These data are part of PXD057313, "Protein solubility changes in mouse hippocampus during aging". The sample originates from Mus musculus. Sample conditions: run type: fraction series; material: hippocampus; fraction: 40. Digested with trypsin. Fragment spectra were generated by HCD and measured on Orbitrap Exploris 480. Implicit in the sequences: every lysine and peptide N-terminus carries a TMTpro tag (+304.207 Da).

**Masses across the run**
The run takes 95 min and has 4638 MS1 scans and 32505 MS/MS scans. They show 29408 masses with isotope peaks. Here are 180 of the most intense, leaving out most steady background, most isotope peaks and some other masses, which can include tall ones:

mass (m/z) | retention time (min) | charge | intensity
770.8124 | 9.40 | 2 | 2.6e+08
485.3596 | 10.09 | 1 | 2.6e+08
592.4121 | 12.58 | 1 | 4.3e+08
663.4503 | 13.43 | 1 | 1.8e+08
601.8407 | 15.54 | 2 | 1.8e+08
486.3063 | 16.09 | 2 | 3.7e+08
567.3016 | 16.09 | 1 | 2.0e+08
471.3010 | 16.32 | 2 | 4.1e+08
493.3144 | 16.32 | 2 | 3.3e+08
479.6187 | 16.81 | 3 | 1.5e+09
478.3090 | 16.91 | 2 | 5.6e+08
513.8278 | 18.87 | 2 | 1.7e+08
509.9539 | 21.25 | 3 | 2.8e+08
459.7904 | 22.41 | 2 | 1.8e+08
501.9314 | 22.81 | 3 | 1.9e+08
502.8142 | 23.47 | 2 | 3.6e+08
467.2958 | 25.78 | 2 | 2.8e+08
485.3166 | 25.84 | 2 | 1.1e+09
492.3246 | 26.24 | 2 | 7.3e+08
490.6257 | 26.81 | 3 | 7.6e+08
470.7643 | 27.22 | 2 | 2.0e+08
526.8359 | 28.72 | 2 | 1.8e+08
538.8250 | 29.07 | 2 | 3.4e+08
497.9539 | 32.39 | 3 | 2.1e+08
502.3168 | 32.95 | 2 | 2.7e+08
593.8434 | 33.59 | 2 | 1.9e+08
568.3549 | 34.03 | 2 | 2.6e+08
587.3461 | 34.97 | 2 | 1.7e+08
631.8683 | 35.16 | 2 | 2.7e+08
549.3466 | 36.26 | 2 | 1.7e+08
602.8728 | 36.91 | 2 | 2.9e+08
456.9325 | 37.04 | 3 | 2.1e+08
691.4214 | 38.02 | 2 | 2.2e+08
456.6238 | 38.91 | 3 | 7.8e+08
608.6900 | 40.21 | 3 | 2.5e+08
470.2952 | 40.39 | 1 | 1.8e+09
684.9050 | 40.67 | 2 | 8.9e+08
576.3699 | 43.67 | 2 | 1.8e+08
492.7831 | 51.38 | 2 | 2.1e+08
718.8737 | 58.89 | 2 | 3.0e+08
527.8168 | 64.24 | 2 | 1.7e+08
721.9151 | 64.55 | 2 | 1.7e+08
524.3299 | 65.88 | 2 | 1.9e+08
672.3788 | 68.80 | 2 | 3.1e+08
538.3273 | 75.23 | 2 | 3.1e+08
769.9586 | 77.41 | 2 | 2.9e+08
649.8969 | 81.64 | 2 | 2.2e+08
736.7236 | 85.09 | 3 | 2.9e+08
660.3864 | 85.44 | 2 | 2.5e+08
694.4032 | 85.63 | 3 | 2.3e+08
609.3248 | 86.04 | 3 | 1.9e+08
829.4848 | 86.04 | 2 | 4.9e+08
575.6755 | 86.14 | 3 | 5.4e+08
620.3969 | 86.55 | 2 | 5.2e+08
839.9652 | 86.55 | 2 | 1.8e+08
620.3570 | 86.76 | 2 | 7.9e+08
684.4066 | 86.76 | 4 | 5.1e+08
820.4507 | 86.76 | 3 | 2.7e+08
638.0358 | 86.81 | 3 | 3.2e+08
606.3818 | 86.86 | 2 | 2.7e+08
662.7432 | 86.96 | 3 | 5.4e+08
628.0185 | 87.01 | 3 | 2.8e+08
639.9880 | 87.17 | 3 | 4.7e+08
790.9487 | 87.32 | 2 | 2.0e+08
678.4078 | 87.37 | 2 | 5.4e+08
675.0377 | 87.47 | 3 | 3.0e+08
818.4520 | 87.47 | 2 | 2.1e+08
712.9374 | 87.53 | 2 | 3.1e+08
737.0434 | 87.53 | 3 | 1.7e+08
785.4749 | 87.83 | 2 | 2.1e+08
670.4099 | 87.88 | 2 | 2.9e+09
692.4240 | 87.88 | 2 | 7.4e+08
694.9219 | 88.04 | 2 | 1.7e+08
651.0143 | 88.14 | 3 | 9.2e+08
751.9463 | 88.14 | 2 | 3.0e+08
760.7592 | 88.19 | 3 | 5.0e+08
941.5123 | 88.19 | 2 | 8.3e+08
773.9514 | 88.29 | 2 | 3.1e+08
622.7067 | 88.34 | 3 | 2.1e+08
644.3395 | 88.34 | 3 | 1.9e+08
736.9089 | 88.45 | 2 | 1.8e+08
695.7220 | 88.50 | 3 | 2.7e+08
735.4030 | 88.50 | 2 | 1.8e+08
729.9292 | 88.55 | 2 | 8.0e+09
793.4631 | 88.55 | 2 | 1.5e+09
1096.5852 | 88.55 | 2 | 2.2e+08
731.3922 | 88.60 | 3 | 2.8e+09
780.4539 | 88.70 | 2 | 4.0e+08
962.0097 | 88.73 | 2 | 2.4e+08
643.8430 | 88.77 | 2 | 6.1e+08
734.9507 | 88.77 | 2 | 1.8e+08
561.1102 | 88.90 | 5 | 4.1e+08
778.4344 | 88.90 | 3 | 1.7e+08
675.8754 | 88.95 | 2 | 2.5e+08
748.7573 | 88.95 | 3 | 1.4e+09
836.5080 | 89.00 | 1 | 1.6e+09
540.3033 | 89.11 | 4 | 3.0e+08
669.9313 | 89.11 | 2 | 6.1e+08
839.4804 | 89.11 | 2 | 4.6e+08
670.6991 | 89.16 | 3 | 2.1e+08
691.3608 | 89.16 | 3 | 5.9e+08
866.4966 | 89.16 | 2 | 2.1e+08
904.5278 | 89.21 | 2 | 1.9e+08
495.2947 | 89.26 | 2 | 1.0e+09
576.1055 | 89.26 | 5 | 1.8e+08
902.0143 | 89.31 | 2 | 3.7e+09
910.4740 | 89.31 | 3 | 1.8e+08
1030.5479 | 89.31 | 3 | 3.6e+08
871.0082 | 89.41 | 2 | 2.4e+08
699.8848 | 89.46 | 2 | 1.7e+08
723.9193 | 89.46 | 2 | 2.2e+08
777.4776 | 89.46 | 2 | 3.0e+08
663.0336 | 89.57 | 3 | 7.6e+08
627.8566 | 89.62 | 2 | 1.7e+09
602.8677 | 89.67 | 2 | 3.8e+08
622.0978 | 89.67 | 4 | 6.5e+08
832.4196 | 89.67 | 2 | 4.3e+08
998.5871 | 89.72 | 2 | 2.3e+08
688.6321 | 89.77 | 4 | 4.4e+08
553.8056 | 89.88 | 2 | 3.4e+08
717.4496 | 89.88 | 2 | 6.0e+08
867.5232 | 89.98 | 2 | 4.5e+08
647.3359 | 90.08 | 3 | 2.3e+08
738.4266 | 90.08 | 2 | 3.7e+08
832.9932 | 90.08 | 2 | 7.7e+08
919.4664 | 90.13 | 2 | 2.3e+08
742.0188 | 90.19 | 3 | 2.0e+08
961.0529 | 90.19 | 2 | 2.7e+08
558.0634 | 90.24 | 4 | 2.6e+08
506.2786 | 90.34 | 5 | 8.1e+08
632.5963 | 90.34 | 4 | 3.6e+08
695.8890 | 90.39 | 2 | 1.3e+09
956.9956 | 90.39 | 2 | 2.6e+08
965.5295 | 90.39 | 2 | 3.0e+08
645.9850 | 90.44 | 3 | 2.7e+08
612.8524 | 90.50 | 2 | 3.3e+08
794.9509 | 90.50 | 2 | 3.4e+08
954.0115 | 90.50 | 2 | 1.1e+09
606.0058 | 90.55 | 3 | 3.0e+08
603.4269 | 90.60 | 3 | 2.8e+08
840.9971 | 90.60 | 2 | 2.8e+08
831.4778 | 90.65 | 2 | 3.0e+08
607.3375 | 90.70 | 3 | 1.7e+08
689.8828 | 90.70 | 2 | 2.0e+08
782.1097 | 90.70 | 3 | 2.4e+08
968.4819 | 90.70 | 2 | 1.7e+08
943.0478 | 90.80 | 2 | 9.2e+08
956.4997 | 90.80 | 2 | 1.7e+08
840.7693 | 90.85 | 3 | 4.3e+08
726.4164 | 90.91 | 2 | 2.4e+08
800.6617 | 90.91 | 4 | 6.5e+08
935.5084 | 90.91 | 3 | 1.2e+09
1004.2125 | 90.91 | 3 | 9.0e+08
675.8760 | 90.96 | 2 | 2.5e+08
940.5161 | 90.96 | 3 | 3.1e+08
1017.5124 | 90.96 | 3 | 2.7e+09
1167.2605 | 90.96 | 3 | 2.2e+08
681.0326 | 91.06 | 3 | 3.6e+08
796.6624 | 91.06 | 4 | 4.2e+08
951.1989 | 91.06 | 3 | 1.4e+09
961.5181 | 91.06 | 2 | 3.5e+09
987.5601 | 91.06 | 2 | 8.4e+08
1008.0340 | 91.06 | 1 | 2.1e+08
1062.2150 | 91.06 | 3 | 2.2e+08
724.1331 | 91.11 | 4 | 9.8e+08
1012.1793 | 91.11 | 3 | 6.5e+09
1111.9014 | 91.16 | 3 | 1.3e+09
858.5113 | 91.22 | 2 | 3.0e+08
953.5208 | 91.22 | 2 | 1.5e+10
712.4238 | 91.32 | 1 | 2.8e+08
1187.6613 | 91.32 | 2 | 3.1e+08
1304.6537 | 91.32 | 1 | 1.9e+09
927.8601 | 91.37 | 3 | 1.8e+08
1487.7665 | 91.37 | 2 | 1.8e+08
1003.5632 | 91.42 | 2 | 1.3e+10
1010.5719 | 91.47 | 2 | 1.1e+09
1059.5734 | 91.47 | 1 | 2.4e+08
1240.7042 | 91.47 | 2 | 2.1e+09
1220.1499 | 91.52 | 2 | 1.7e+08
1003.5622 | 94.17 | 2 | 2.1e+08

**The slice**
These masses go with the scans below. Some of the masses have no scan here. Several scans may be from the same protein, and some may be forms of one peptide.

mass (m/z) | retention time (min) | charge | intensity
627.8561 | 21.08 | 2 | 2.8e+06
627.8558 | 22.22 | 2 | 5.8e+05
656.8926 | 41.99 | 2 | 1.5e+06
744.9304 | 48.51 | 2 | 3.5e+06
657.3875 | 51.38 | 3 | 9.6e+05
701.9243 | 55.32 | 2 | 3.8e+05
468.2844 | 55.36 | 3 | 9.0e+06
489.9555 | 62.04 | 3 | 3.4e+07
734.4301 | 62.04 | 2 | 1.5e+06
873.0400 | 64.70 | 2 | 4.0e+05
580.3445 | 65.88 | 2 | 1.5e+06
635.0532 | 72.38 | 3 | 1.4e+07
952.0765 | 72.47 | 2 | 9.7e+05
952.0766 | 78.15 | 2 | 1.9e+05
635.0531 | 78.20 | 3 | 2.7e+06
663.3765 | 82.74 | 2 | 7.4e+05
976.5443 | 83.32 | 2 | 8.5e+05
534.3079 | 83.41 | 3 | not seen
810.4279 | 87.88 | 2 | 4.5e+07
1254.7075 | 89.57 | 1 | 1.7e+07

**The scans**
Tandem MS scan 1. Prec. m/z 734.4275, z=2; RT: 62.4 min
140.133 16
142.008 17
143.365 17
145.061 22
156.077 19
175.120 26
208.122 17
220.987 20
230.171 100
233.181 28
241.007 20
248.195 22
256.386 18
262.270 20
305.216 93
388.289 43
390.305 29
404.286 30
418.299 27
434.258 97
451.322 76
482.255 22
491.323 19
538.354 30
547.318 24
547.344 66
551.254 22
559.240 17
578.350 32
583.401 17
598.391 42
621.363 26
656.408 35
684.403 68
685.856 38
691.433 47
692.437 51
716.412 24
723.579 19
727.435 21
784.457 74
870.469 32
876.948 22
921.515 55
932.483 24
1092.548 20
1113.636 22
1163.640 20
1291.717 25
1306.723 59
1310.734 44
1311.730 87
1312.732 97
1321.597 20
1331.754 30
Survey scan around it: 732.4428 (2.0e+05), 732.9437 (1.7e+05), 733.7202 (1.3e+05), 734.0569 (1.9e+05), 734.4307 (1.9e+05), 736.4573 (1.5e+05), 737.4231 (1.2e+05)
Possible sequences: {"ELHGEFK": 0.99}
Peak assignments: 305.216 -> cleaved tag | 434.258 -> b1 | 451.322 -> y1 | 547.344 -> b2 | 598.391 -> y2 | 656.408 -> a3 | 684.403 -> b3 | 727.435 -> y3 | 784.457 -> y4 | 870.469 -> b5 | 921.515 -> y5

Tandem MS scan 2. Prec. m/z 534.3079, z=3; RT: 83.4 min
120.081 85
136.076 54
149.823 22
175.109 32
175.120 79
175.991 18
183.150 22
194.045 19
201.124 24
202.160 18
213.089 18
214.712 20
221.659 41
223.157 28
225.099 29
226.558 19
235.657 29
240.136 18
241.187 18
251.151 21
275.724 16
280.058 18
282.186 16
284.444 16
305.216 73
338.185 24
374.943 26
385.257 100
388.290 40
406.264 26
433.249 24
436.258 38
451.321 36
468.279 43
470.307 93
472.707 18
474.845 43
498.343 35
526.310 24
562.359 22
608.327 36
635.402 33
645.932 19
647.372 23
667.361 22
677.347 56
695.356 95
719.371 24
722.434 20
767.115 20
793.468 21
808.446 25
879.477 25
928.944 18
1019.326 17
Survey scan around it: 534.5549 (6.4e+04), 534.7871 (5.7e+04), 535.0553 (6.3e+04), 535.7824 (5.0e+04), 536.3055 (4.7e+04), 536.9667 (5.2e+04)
Possible sequences: {"SESSLASHIPIR": 0.99}
Peak assignments: 175.120 -> y1 | 305.216 -> cleaved tag | 338.185 -> SHI internal | 385.257 -> y3 | 498.343 -> y4 | 608.327 -> b3 | 635.402 -> y5 | 667.361 -> a4 | 677.347 -> b4-H2O | 695.356 -> b4 | 722.434 -> y6 | 793.468 -> y7 | 808.446 -> b5 | 879.477 -> b6

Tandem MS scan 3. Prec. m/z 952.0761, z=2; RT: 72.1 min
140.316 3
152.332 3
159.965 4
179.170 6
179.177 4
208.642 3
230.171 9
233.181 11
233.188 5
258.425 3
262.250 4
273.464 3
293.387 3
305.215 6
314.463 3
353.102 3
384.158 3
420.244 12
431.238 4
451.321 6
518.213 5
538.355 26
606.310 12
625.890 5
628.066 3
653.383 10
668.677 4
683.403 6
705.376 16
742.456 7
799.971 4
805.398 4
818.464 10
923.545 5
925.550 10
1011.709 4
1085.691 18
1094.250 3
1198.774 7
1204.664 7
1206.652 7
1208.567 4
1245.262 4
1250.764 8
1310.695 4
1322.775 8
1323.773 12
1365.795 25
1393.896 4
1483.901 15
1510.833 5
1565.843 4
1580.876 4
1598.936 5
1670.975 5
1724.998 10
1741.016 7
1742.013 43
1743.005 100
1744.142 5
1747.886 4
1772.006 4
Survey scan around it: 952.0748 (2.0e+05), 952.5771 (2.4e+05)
Possible sequences: {"DGEVIKDSK": 0.99}
Peak assignments: 305.215 -> cleaved tag | 420.244 -> b1 | 451.321 -> y1 | 538.355 -> y2 | 606.310 -> b3 | 625.890 -> b6++ | 653.383 -> y3 | 683.403 -> b7++ | 705.376 -> b4 | 742.456 -> y8++ | 818.464 -> b5 | 1085.691 -> y4 | 1198.774 -> y5 | 1250.764 -> b6 | 1365.795 -> b7 | 1483.901 -> y8

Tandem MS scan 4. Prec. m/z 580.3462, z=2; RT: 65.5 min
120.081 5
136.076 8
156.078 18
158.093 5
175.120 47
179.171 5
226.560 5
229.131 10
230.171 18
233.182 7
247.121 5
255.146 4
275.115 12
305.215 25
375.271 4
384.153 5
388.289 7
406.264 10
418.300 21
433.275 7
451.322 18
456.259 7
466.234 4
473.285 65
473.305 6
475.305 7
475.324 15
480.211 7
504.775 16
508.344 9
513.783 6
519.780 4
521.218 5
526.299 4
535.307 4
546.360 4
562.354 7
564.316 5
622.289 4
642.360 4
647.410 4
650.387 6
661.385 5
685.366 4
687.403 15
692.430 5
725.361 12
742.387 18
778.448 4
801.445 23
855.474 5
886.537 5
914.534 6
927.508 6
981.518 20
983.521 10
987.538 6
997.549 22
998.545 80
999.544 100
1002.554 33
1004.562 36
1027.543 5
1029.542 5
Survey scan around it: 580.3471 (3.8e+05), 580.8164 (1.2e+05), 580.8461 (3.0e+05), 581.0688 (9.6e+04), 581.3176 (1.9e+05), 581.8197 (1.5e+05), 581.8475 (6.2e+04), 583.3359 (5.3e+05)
Possible sequences: {"LGPDNLAR": 0.99}
Peak assignments: 158.093 -> y1-NH3 | 175.120 -> y1 | 229.131 -> y2-NH3 | 305.215 -> cleaved tag | 384.153 -> GPDN internal | 418.300 -> b1 | 456.259 -> y4-NH3 | 473.285 -> y4 | 475.324 -> b2 | 685.366 -> y6 | 687.403 -> b4 | 725.361 -> y7-NH3 | 742.387 -> y7 | 801.445 -> b5 | 886.537 -> a6 | 914.534 -> b6

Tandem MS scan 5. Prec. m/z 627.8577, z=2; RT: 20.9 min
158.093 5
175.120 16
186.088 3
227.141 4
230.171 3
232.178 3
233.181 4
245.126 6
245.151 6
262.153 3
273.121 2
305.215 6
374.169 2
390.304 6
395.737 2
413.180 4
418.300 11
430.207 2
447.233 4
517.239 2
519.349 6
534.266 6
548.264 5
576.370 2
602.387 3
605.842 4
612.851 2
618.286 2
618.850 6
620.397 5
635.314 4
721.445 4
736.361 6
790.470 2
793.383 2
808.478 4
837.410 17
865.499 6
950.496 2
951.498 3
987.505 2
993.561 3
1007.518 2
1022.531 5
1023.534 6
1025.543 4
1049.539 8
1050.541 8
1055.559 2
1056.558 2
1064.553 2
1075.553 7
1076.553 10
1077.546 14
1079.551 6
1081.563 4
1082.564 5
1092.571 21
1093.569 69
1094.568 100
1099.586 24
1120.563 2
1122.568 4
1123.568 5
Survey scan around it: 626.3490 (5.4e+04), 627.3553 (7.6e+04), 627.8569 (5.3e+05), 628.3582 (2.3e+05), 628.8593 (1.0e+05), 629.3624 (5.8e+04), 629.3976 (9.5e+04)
Possible sequences: {"LTTTSGQSR": 0.99}
Peak assignments: 158.093 -> y1-NH3 | 175.120 -> y1 | 245.126 -> y2-NH3 | 262.153 -> y2 | 273.121 -> SGQ internal | 305.215 -> cleaved tag | 374.169 -> TSGQ internal | 390.304 -> a1 | 418.300 -> b1 | 430.207 -> y4-NH3 | 447.233 -> y4 | 517.239 -> y5-NH3 | 519.349 -> b2 | 534.266 -> y5 | 602.387 -> b3-H2O | 618.286 -> y6-NH3 | 618.850 -> prec-H2O++ | 620.397 -> b3 | 635.314 -> y6 | 721.445 -> b4 | 736.361 -> y7 | 790.470 -> b5-H2O | 808.478 -> b5 | 837.410 -> y8 | 865.499 -> b6 | 993.561 -> b7

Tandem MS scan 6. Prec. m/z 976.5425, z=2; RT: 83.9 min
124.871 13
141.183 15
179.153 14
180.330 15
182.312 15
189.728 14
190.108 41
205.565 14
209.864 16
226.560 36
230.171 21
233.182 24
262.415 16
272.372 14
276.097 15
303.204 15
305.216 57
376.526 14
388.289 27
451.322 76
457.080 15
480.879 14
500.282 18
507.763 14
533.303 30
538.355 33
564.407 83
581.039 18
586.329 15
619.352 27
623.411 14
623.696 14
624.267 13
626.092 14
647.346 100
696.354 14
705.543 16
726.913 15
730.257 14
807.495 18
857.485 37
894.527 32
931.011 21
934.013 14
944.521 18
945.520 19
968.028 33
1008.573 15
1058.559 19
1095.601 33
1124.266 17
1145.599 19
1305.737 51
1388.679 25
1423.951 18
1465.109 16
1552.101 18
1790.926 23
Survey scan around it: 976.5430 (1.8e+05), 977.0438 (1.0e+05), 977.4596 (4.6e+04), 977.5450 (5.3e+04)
Possible sequences: {"NNNPISNSQDIK": 0.99}
Peak assignments: 305.216 -> cleaved tag | 451.322 -> y1 | 533.303 -> b2 | 564.407 -> y2 | 619.352 -> a3 | 647.346 -> b3 | 807.495 -> y4 | 857.485 -> b5 | 894.527 -> y5 | 944.521 -> b6 | 945.520 -> b6 isotope | 968.028 -> prec-NH3++ | 1008.573 -> y6 | 1058.559 -> b7 | 1095.601 -> y7 | 1145.599 -> b8 | 1305.737 -> y9 | 1388.679 -> b10

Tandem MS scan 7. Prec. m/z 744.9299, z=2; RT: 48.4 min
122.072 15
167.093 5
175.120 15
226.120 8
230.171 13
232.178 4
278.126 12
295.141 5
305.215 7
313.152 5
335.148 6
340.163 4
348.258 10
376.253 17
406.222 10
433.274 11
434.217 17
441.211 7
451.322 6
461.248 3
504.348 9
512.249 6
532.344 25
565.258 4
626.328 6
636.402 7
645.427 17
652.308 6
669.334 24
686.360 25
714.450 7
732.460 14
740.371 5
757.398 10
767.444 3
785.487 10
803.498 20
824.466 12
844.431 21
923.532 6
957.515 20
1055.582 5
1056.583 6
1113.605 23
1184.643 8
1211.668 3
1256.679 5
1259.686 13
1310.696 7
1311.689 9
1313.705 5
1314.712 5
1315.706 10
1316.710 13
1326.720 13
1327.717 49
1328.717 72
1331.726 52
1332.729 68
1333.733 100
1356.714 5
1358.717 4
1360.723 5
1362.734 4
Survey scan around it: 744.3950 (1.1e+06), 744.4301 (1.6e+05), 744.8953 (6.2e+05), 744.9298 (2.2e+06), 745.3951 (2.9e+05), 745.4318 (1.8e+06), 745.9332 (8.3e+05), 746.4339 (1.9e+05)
Possible sequences: {"AGVISAPQSQAR": 0.99}
Peak assignments: 175.120 -> y1 | 295.141 -> PQS-H2O internal | 305.215 -> cleaved tag | 313.152 -> PQS internal | 348.258 -> a1 | 376.253 -> b1 | 433.274 -> b2 | 441.211 -> PQSQ internal | 461.248 -> y4 | 504.348 -> a3 | 512.249 -> PQSQA internal | 532.344 -> b3 | 645.427 -> b4 | 669.334 -> y6-NH3 | 686.360 -> y6 | 714.450 -> b5-H2O | 732.460 -> b5 | 740.371 -> y7-NH3 | 757.398 -> y7 | 785.487 -> b6-H2O | 803.498 -> b6 | 844.431 -> y8 | 957.515 -> y9 | 1056.583 -> y10 | 1113.605 -> y11

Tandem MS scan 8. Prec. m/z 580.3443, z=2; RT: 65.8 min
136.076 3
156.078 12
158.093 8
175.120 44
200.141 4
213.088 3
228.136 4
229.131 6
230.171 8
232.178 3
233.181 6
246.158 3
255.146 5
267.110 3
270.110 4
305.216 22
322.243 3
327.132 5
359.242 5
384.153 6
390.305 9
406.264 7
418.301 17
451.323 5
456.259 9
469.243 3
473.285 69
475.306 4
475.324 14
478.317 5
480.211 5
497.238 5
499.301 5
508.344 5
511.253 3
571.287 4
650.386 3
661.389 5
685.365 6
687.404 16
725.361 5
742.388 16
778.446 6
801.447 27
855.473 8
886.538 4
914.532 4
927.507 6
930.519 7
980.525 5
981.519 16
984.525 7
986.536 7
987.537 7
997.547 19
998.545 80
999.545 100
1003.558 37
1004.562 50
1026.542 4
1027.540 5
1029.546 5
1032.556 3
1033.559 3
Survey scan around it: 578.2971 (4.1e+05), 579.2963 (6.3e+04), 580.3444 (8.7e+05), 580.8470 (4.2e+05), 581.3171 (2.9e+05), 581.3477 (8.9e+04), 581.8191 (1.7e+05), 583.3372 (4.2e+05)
Same precursor as scan 4 and at about the same time. The peaks in common include scan 4's b2, b4, b5, b6, y1, y4, y6 and y7.
Possible sequences: {"LGPDNLAR": 0.99}
Peak assignments: 158.093 -> y1-NH3 | 175.120 -> y1 | 229.131 -> y2-NH3 | 246.158 -> y2 | 270.110 -> GPD internal | 305.216 -> cleaved tag | 327.132 -> PDN internal | 359.242 -> y3 | 384.153 -> GPDN internal | 390.305 -> a1 | 418.301 -> b1 | 456.259 -> y4-NH3 | 473.285 -> y4 | 475.324 -> b2 | 511.253 -> PDNLA internal | 571.287 -> y5-NH3 | 685.365 -> y6 | 687.404 -> b4 | 725.361 -> y7-NH3 | 742.388 -> y7 | 801.447 -> b5 | 886.538 -> a6 | 914.532 -> b6

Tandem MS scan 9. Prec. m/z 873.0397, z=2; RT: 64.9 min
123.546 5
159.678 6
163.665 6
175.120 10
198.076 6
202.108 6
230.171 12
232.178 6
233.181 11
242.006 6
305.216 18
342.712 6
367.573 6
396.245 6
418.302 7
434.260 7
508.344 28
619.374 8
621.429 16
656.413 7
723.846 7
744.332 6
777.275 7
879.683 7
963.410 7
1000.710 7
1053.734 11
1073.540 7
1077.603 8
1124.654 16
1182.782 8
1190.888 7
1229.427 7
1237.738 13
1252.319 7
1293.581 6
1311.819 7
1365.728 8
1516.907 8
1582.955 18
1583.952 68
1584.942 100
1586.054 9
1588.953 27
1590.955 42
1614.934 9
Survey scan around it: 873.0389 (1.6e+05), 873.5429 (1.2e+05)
Possible sequences: {"EEEKLGK": 0.75}
Peak assignments: 305.216 -> cleaved tag | 434.260 -> b1 | 508.344 -> y2 | 619.374 -> b5++ | 621.429 -> y3 | 656.413 -> y6++ | 1053.734 -> y4 | 1124.654 -> b4 | 1182.782 -> y5 | 1237.738 -> b5 | 1311.819 -> y6

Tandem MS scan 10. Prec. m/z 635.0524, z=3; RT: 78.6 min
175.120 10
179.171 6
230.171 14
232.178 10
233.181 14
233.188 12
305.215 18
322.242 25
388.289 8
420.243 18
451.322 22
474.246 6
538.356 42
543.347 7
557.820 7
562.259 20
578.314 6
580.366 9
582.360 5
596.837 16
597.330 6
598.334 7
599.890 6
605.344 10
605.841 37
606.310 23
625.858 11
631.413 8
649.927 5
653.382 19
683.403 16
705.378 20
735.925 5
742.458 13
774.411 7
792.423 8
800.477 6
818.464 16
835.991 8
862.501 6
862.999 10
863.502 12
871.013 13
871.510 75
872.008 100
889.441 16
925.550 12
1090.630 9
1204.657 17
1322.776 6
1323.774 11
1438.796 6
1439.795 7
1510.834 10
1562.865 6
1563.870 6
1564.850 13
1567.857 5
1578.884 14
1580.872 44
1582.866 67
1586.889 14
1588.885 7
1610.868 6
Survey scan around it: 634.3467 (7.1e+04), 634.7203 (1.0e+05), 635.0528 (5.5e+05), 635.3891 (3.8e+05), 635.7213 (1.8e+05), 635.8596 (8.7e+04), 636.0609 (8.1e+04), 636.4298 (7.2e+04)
The same neutral mass as scan 3, at another charge, but 7 min later. The peaks in common include that scan's b3, b4, b5, b7++, y1, y2, y3 and y8++.
Possible sequences: {"DGEVIKDSK": 0.99}
Peak assignments: 305.215 -> cleaved tag | 420.243 -> b1 | 451.322 -> y1 | 538.356 -> y2 | 543.347 -> y4++ | 578.314 -> a3 | 599.890 -> y5++ | 606.310 -> b3 | 653.382 -> y3 | 683.403 -> b7++ | 705.378 -> b4 | 742.458 -> y8++ | 818.464 -> b5

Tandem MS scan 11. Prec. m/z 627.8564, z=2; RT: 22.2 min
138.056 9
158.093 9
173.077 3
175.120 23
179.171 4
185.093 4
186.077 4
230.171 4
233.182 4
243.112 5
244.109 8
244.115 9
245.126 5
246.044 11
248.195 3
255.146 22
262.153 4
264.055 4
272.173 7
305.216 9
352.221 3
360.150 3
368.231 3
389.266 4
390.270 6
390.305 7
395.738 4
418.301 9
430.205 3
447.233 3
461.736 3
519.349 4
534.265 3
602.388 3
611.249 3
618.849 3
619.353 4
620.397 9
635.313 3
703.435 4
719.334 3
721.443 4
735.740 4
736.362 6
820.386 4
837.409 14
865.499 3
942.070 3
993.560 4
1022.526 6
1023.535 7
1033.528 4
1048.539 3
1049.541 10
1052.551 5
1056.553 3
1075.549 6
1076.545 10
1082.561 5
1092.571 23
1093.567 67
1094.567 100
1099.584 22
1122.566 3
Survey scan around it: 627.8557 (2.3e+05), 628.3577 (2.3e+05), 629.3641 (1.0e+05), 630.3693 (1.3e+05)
Same precursor as scan 5. The peaks in common include that scan's b7, y1, y2, y4, y5, y6, y7 and y8.
Possible sequences: {"LTTTSGQSR": 0.99}
Peak assignments: 158.093 -> y1-NH3 | 175.120 -> y1 | 245.126 -> y2-NH3 | 262.153 -> y2 | 305.216 -> cleaved tag | 360.150 -> SGQS internal | 390.305 -> a1 | 418.301 -> b1 | 430.205 -> y4-NH3 | 447.233 -> y4 | 519.349 -> b2 | 534.265 -> y5 | 602.388 -> b3-H2O | 618.849 -> prec-H2O++ | 619.353 -> prec-H2O++ isotope | 620.397 -> b3 | 635.313 -> y6 | 703.435 -> b4-H2O | 719.334 -> y7-NH3 | 721.443 -> b4 | 736.362 -> y7 | 820.386 -> y8-NH3 | 837.409 -> y8 | 865.499 -> b6 | 993.560 -> b7

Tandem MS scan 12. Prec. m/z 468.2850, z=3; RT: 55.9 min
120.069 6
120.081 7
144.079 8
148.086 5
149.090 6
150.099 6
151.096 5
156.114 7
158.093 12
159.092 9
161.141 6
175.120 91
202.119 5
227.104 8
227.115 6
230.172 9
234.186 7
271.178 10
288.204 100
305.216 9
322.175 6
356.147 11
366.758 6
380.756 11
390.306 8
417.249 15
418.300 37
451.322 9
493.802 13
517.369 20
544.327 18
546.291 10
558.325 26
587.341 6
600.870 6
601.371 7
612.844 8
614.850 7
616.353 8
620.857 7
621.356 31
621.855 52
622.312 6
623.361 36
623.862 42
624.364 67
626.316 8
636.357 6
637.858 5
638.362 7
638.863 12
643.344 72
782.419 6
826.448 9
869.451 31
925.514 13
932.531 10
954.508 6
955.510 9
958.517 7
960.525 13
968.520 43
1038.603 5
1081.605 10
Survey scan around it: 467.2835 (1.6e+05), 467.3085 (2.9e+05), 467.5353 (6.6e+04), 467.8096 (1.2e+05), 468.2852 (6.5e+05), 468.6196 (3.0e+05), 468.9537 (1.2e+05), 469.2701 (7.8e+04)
Possible sequences: {"IVSRPEELR": 0.99}
Peak assignments: 158.093 -> y1-NH3 | 175.120 -> y1 | 227.104 -> PE internal | 271.178 -> y2-NH3 | 288.204 -> y2 | 305.216 -> cleaved tag | 322.175 -> y5++ | 356.147 -> PEE internal | 380.756 -> b4++ | 390.306 -> a1 | 417.249 -> y3 | 418.300 -> b1 | 493.802 -> b6++ | 517.369 -> b2 | 546.291 -> y4 | 558.325 -> b7++ | 626.316 -> y5-NH3 | 643.344 -> y5 | 782.419 -> y6-NH3 | 869.451 -> y7-NH3 | 968.520 -> y8-NH3

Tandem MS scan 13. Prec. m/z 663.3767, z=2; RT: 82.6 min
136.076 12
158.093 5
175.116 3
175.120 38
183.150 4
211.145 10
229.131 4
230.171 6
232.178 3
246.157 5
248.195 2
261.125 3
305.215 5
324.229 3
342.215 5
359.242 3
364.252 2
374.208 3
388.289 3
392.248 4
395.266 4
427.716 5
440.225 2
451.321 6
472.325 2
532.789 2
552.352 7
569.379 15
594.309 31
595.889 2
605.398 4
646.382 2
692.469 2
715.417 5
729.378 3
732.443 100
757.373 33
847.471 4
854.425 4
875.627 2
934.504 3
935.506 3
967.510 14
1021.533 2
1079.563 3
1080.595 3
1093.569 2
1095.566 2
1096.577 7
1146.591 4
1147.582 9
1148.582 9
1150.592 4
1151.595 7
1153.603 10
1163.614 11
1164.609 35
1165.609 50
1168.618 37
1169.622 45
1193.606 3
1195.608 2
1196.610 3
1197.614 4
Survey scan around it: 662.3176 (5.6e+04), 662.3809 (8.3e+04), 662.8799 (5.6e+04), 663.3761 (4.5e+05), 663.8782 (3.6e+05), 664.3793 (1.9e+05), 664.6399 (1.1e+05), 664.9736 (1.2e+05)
Possible sequences: {"SSDYPLIAR": 0.99}
Peak assignments: 136.076 -> immonium Y | 158.093 -> y1-NH3 | 175.120 -> y1 | 183.150 -> PL-CO internal | 211.145 -> PL internal | 229.131 -> y2-NH3 | 246.157 -> y2 | 261.125 -> YP internal | 305.215 -> cleaved tag | 324.229 -> PLI internal | 342.215 -> y3-NH3 | 359.242 -> y3 | 364.252 -> a1 | 374.208 -> YPL internal | 392.248 -> b1 | 395.266 -> PLIA internal | 472.325 -> y4 | 552.352 -> y5-NH3 | 569.379 -> y5 | 594.309 -> b3 | 715.417 -> y6-NH3 | 729.378 -> a4 | 732.443 -> y6 | 757.373 -> b4 | 847.471 -> y7 | 854.425 -> b5 | 934.504 -> y8 | 967.510 -> b6 | 1080.595 -> b7

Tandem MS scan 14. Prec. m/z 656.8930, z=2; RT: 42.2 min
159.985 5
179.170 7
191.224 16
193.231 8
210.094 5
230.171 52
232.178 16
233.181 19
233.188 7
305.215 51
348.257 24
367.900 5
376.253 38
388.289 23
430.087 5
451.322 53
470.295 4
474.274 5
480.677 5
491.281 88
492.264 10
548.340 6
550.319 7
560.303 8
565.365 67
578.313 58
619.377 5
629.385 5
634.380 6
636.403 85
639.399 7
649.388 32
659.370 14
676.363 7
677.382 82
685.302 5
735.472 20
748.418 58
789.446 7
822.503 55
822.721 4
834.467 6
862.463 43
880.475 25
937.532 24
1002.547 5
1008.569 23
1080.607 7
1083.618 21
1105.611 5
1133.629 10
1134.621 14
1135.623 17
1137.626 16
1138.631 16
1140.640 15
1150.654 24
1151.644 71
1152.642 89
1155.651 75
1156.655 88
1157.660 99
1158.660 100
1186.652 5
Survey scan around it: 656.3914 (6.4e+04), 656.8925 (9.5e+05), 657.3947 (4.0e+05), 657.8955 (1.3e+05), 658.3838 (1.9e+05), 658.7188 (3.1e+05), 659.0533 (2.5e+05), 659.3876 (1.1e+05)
Possible sequences: {"ADSVANK": 0.99}
Peak assignments: 305.215 -> cleaved tag | 348.257 -> a1 | 376.253 -> b1 | 451.322 -> y1 | 491.281 -> b2 | 548.340 -> y2-NH3 | 550.319 -> a3 | 560.303 -> b3-H2O | 565.365 -> y2 | 578.313 -> b3 | 619.377 -> y3-NH3 | 636.403 -> y3 | 649.388 -> a4 | 659.370 -> b4-H2O | 677.382 -> b4 | 735.472 -> y4 | 748.418 -> b5 | 822.503 -> y5 | 834.467 -> a6 | 862.463 -> b6 | 937.532 -> y6

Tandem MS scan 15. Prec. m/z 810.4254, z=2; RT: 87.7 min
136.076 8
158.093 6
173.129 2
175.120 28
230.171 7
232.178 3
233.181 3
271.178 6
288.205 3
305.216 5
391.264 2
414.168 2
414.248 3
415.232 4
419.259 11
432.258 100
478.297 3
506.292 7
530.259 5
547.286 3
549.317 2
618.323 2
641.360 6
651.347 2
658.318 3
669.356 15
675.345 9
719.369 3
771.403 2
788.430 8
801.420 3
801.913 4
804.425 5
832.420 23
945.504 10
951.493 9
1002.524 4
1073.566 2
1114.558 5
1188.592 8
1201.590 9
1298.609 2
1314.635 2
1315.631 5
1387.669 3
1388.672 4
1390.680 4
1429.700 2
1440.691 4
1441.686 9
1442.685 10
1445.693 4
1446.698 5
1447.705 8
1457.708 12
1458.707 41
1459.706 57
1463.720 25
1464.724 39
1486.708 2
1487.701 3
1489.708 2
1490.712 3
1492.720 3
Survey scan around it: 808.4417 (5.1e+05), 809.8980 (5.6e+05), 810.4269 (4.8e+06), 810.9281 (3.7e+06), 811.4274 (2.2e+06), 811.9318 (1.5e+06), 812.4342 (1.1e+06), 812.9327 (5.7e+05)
Possible sequences: {"NSYYIGADGSLR": 0.99}
Peak assignments: 136.076 -> immonium Y | 158.093 -> y1-NH3 | 175.120 -> y1 | 271.178 -> y2-NH3 | 288.205 -> y2 | 305.216 -> cleaved tag | 391.264 -> a1 | 414.168 -> SYY internal | 414.248 -> y4-H2O | 415.232 -> y4-NH3 | 419.259 -> b1 | 432.258 -> y4 | 478.297 -> a2 | 506.292 -> b2 | 530.259 -> y5-NH3 | 547.286 -> y5 | 618.323 -> y6 | 641.360 -> a3 | 651.347 -> b3-H2O | 658.318 -> y7-NH3 | 669.356 -> b3 | 675.345 -> y7 | 771.403 -> y8-NH3 | 788.430 -> y8 | 801.420 -> prec-H2O++ | 801.913 -> prec-NH3++ | 804.425 -> a4 | 832.420 -> b4 | 945.504 -> b5 | 951.493 -> y9 | 1002.524 -> b6 | 1073.566 -> b7 | 1114.558 -> y10 | 1188.592 -> b8 | 1201.590 -> y11 | 1314.635 -> b10-H2O

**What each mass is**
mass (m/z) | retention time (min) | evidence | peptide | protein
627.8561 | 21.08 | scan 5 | LTTTSGQSR | Ppfia2
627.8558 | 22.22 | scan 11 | LTTTSGQSR | Ppfia2
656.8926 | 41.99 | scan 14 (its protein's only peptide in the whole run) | ADSVANK | Otud7a (or a close relative) (rests on one peptide)
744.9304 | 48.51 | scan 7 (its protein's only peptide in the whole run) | AGVISAPQSQAR | Synj1 (rests on one peptide)
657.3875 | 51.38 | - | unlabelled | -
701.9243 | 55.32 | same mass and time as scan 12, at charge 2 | IVSRPEELR | Cct3
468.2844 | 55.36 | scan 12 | IVSRPEELR | Cct3
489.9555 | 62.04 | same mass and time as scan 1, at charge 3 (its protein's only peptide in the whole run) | ELHGEFK | Gpm6b (rests on one peptide)
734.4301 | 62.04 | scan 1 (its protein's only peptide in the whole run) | ELHGEFK | Gpm6b (rests on one peptide)
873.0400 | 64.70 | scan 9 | EEEKLGK (uncertain) | Syt1, if the peptide is right
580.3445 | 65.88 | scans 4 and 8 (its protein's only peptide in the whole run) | LGPDNLAR | Tpgs1 (rests on one peptide)
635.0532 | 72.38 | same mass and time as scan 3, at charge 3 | DGEVIKDSK | Gfap
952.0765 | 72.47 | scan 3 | DGEVIKDSK | Gfap
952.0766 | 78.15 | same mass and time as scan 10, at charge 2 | DGEVIKDSK | Gfap
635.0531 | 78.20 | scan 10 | DGEVIKDSK | Gfap
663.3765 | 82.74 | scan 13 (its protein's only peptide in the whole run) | SSDYPLIAR | Rassf2 (rests on one peptide)
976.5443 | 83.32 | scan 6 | NNNPISNSQDIK | Tenm4
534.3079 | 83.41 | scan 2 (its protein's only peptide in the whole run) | SESSLASHIPIR | Ank3 (rests on one peptide)
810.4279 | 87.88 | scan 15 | NSYYIGADGSLR | Tenm4
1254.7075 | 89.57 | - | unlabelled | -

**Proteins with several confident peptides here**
- Scans 6 and 15: 2 peptides of Teneurin-4 (Tenm4, Q3UHK6). These scans cover residues 1760-1771 and 2456-2467 of its 2771 residues.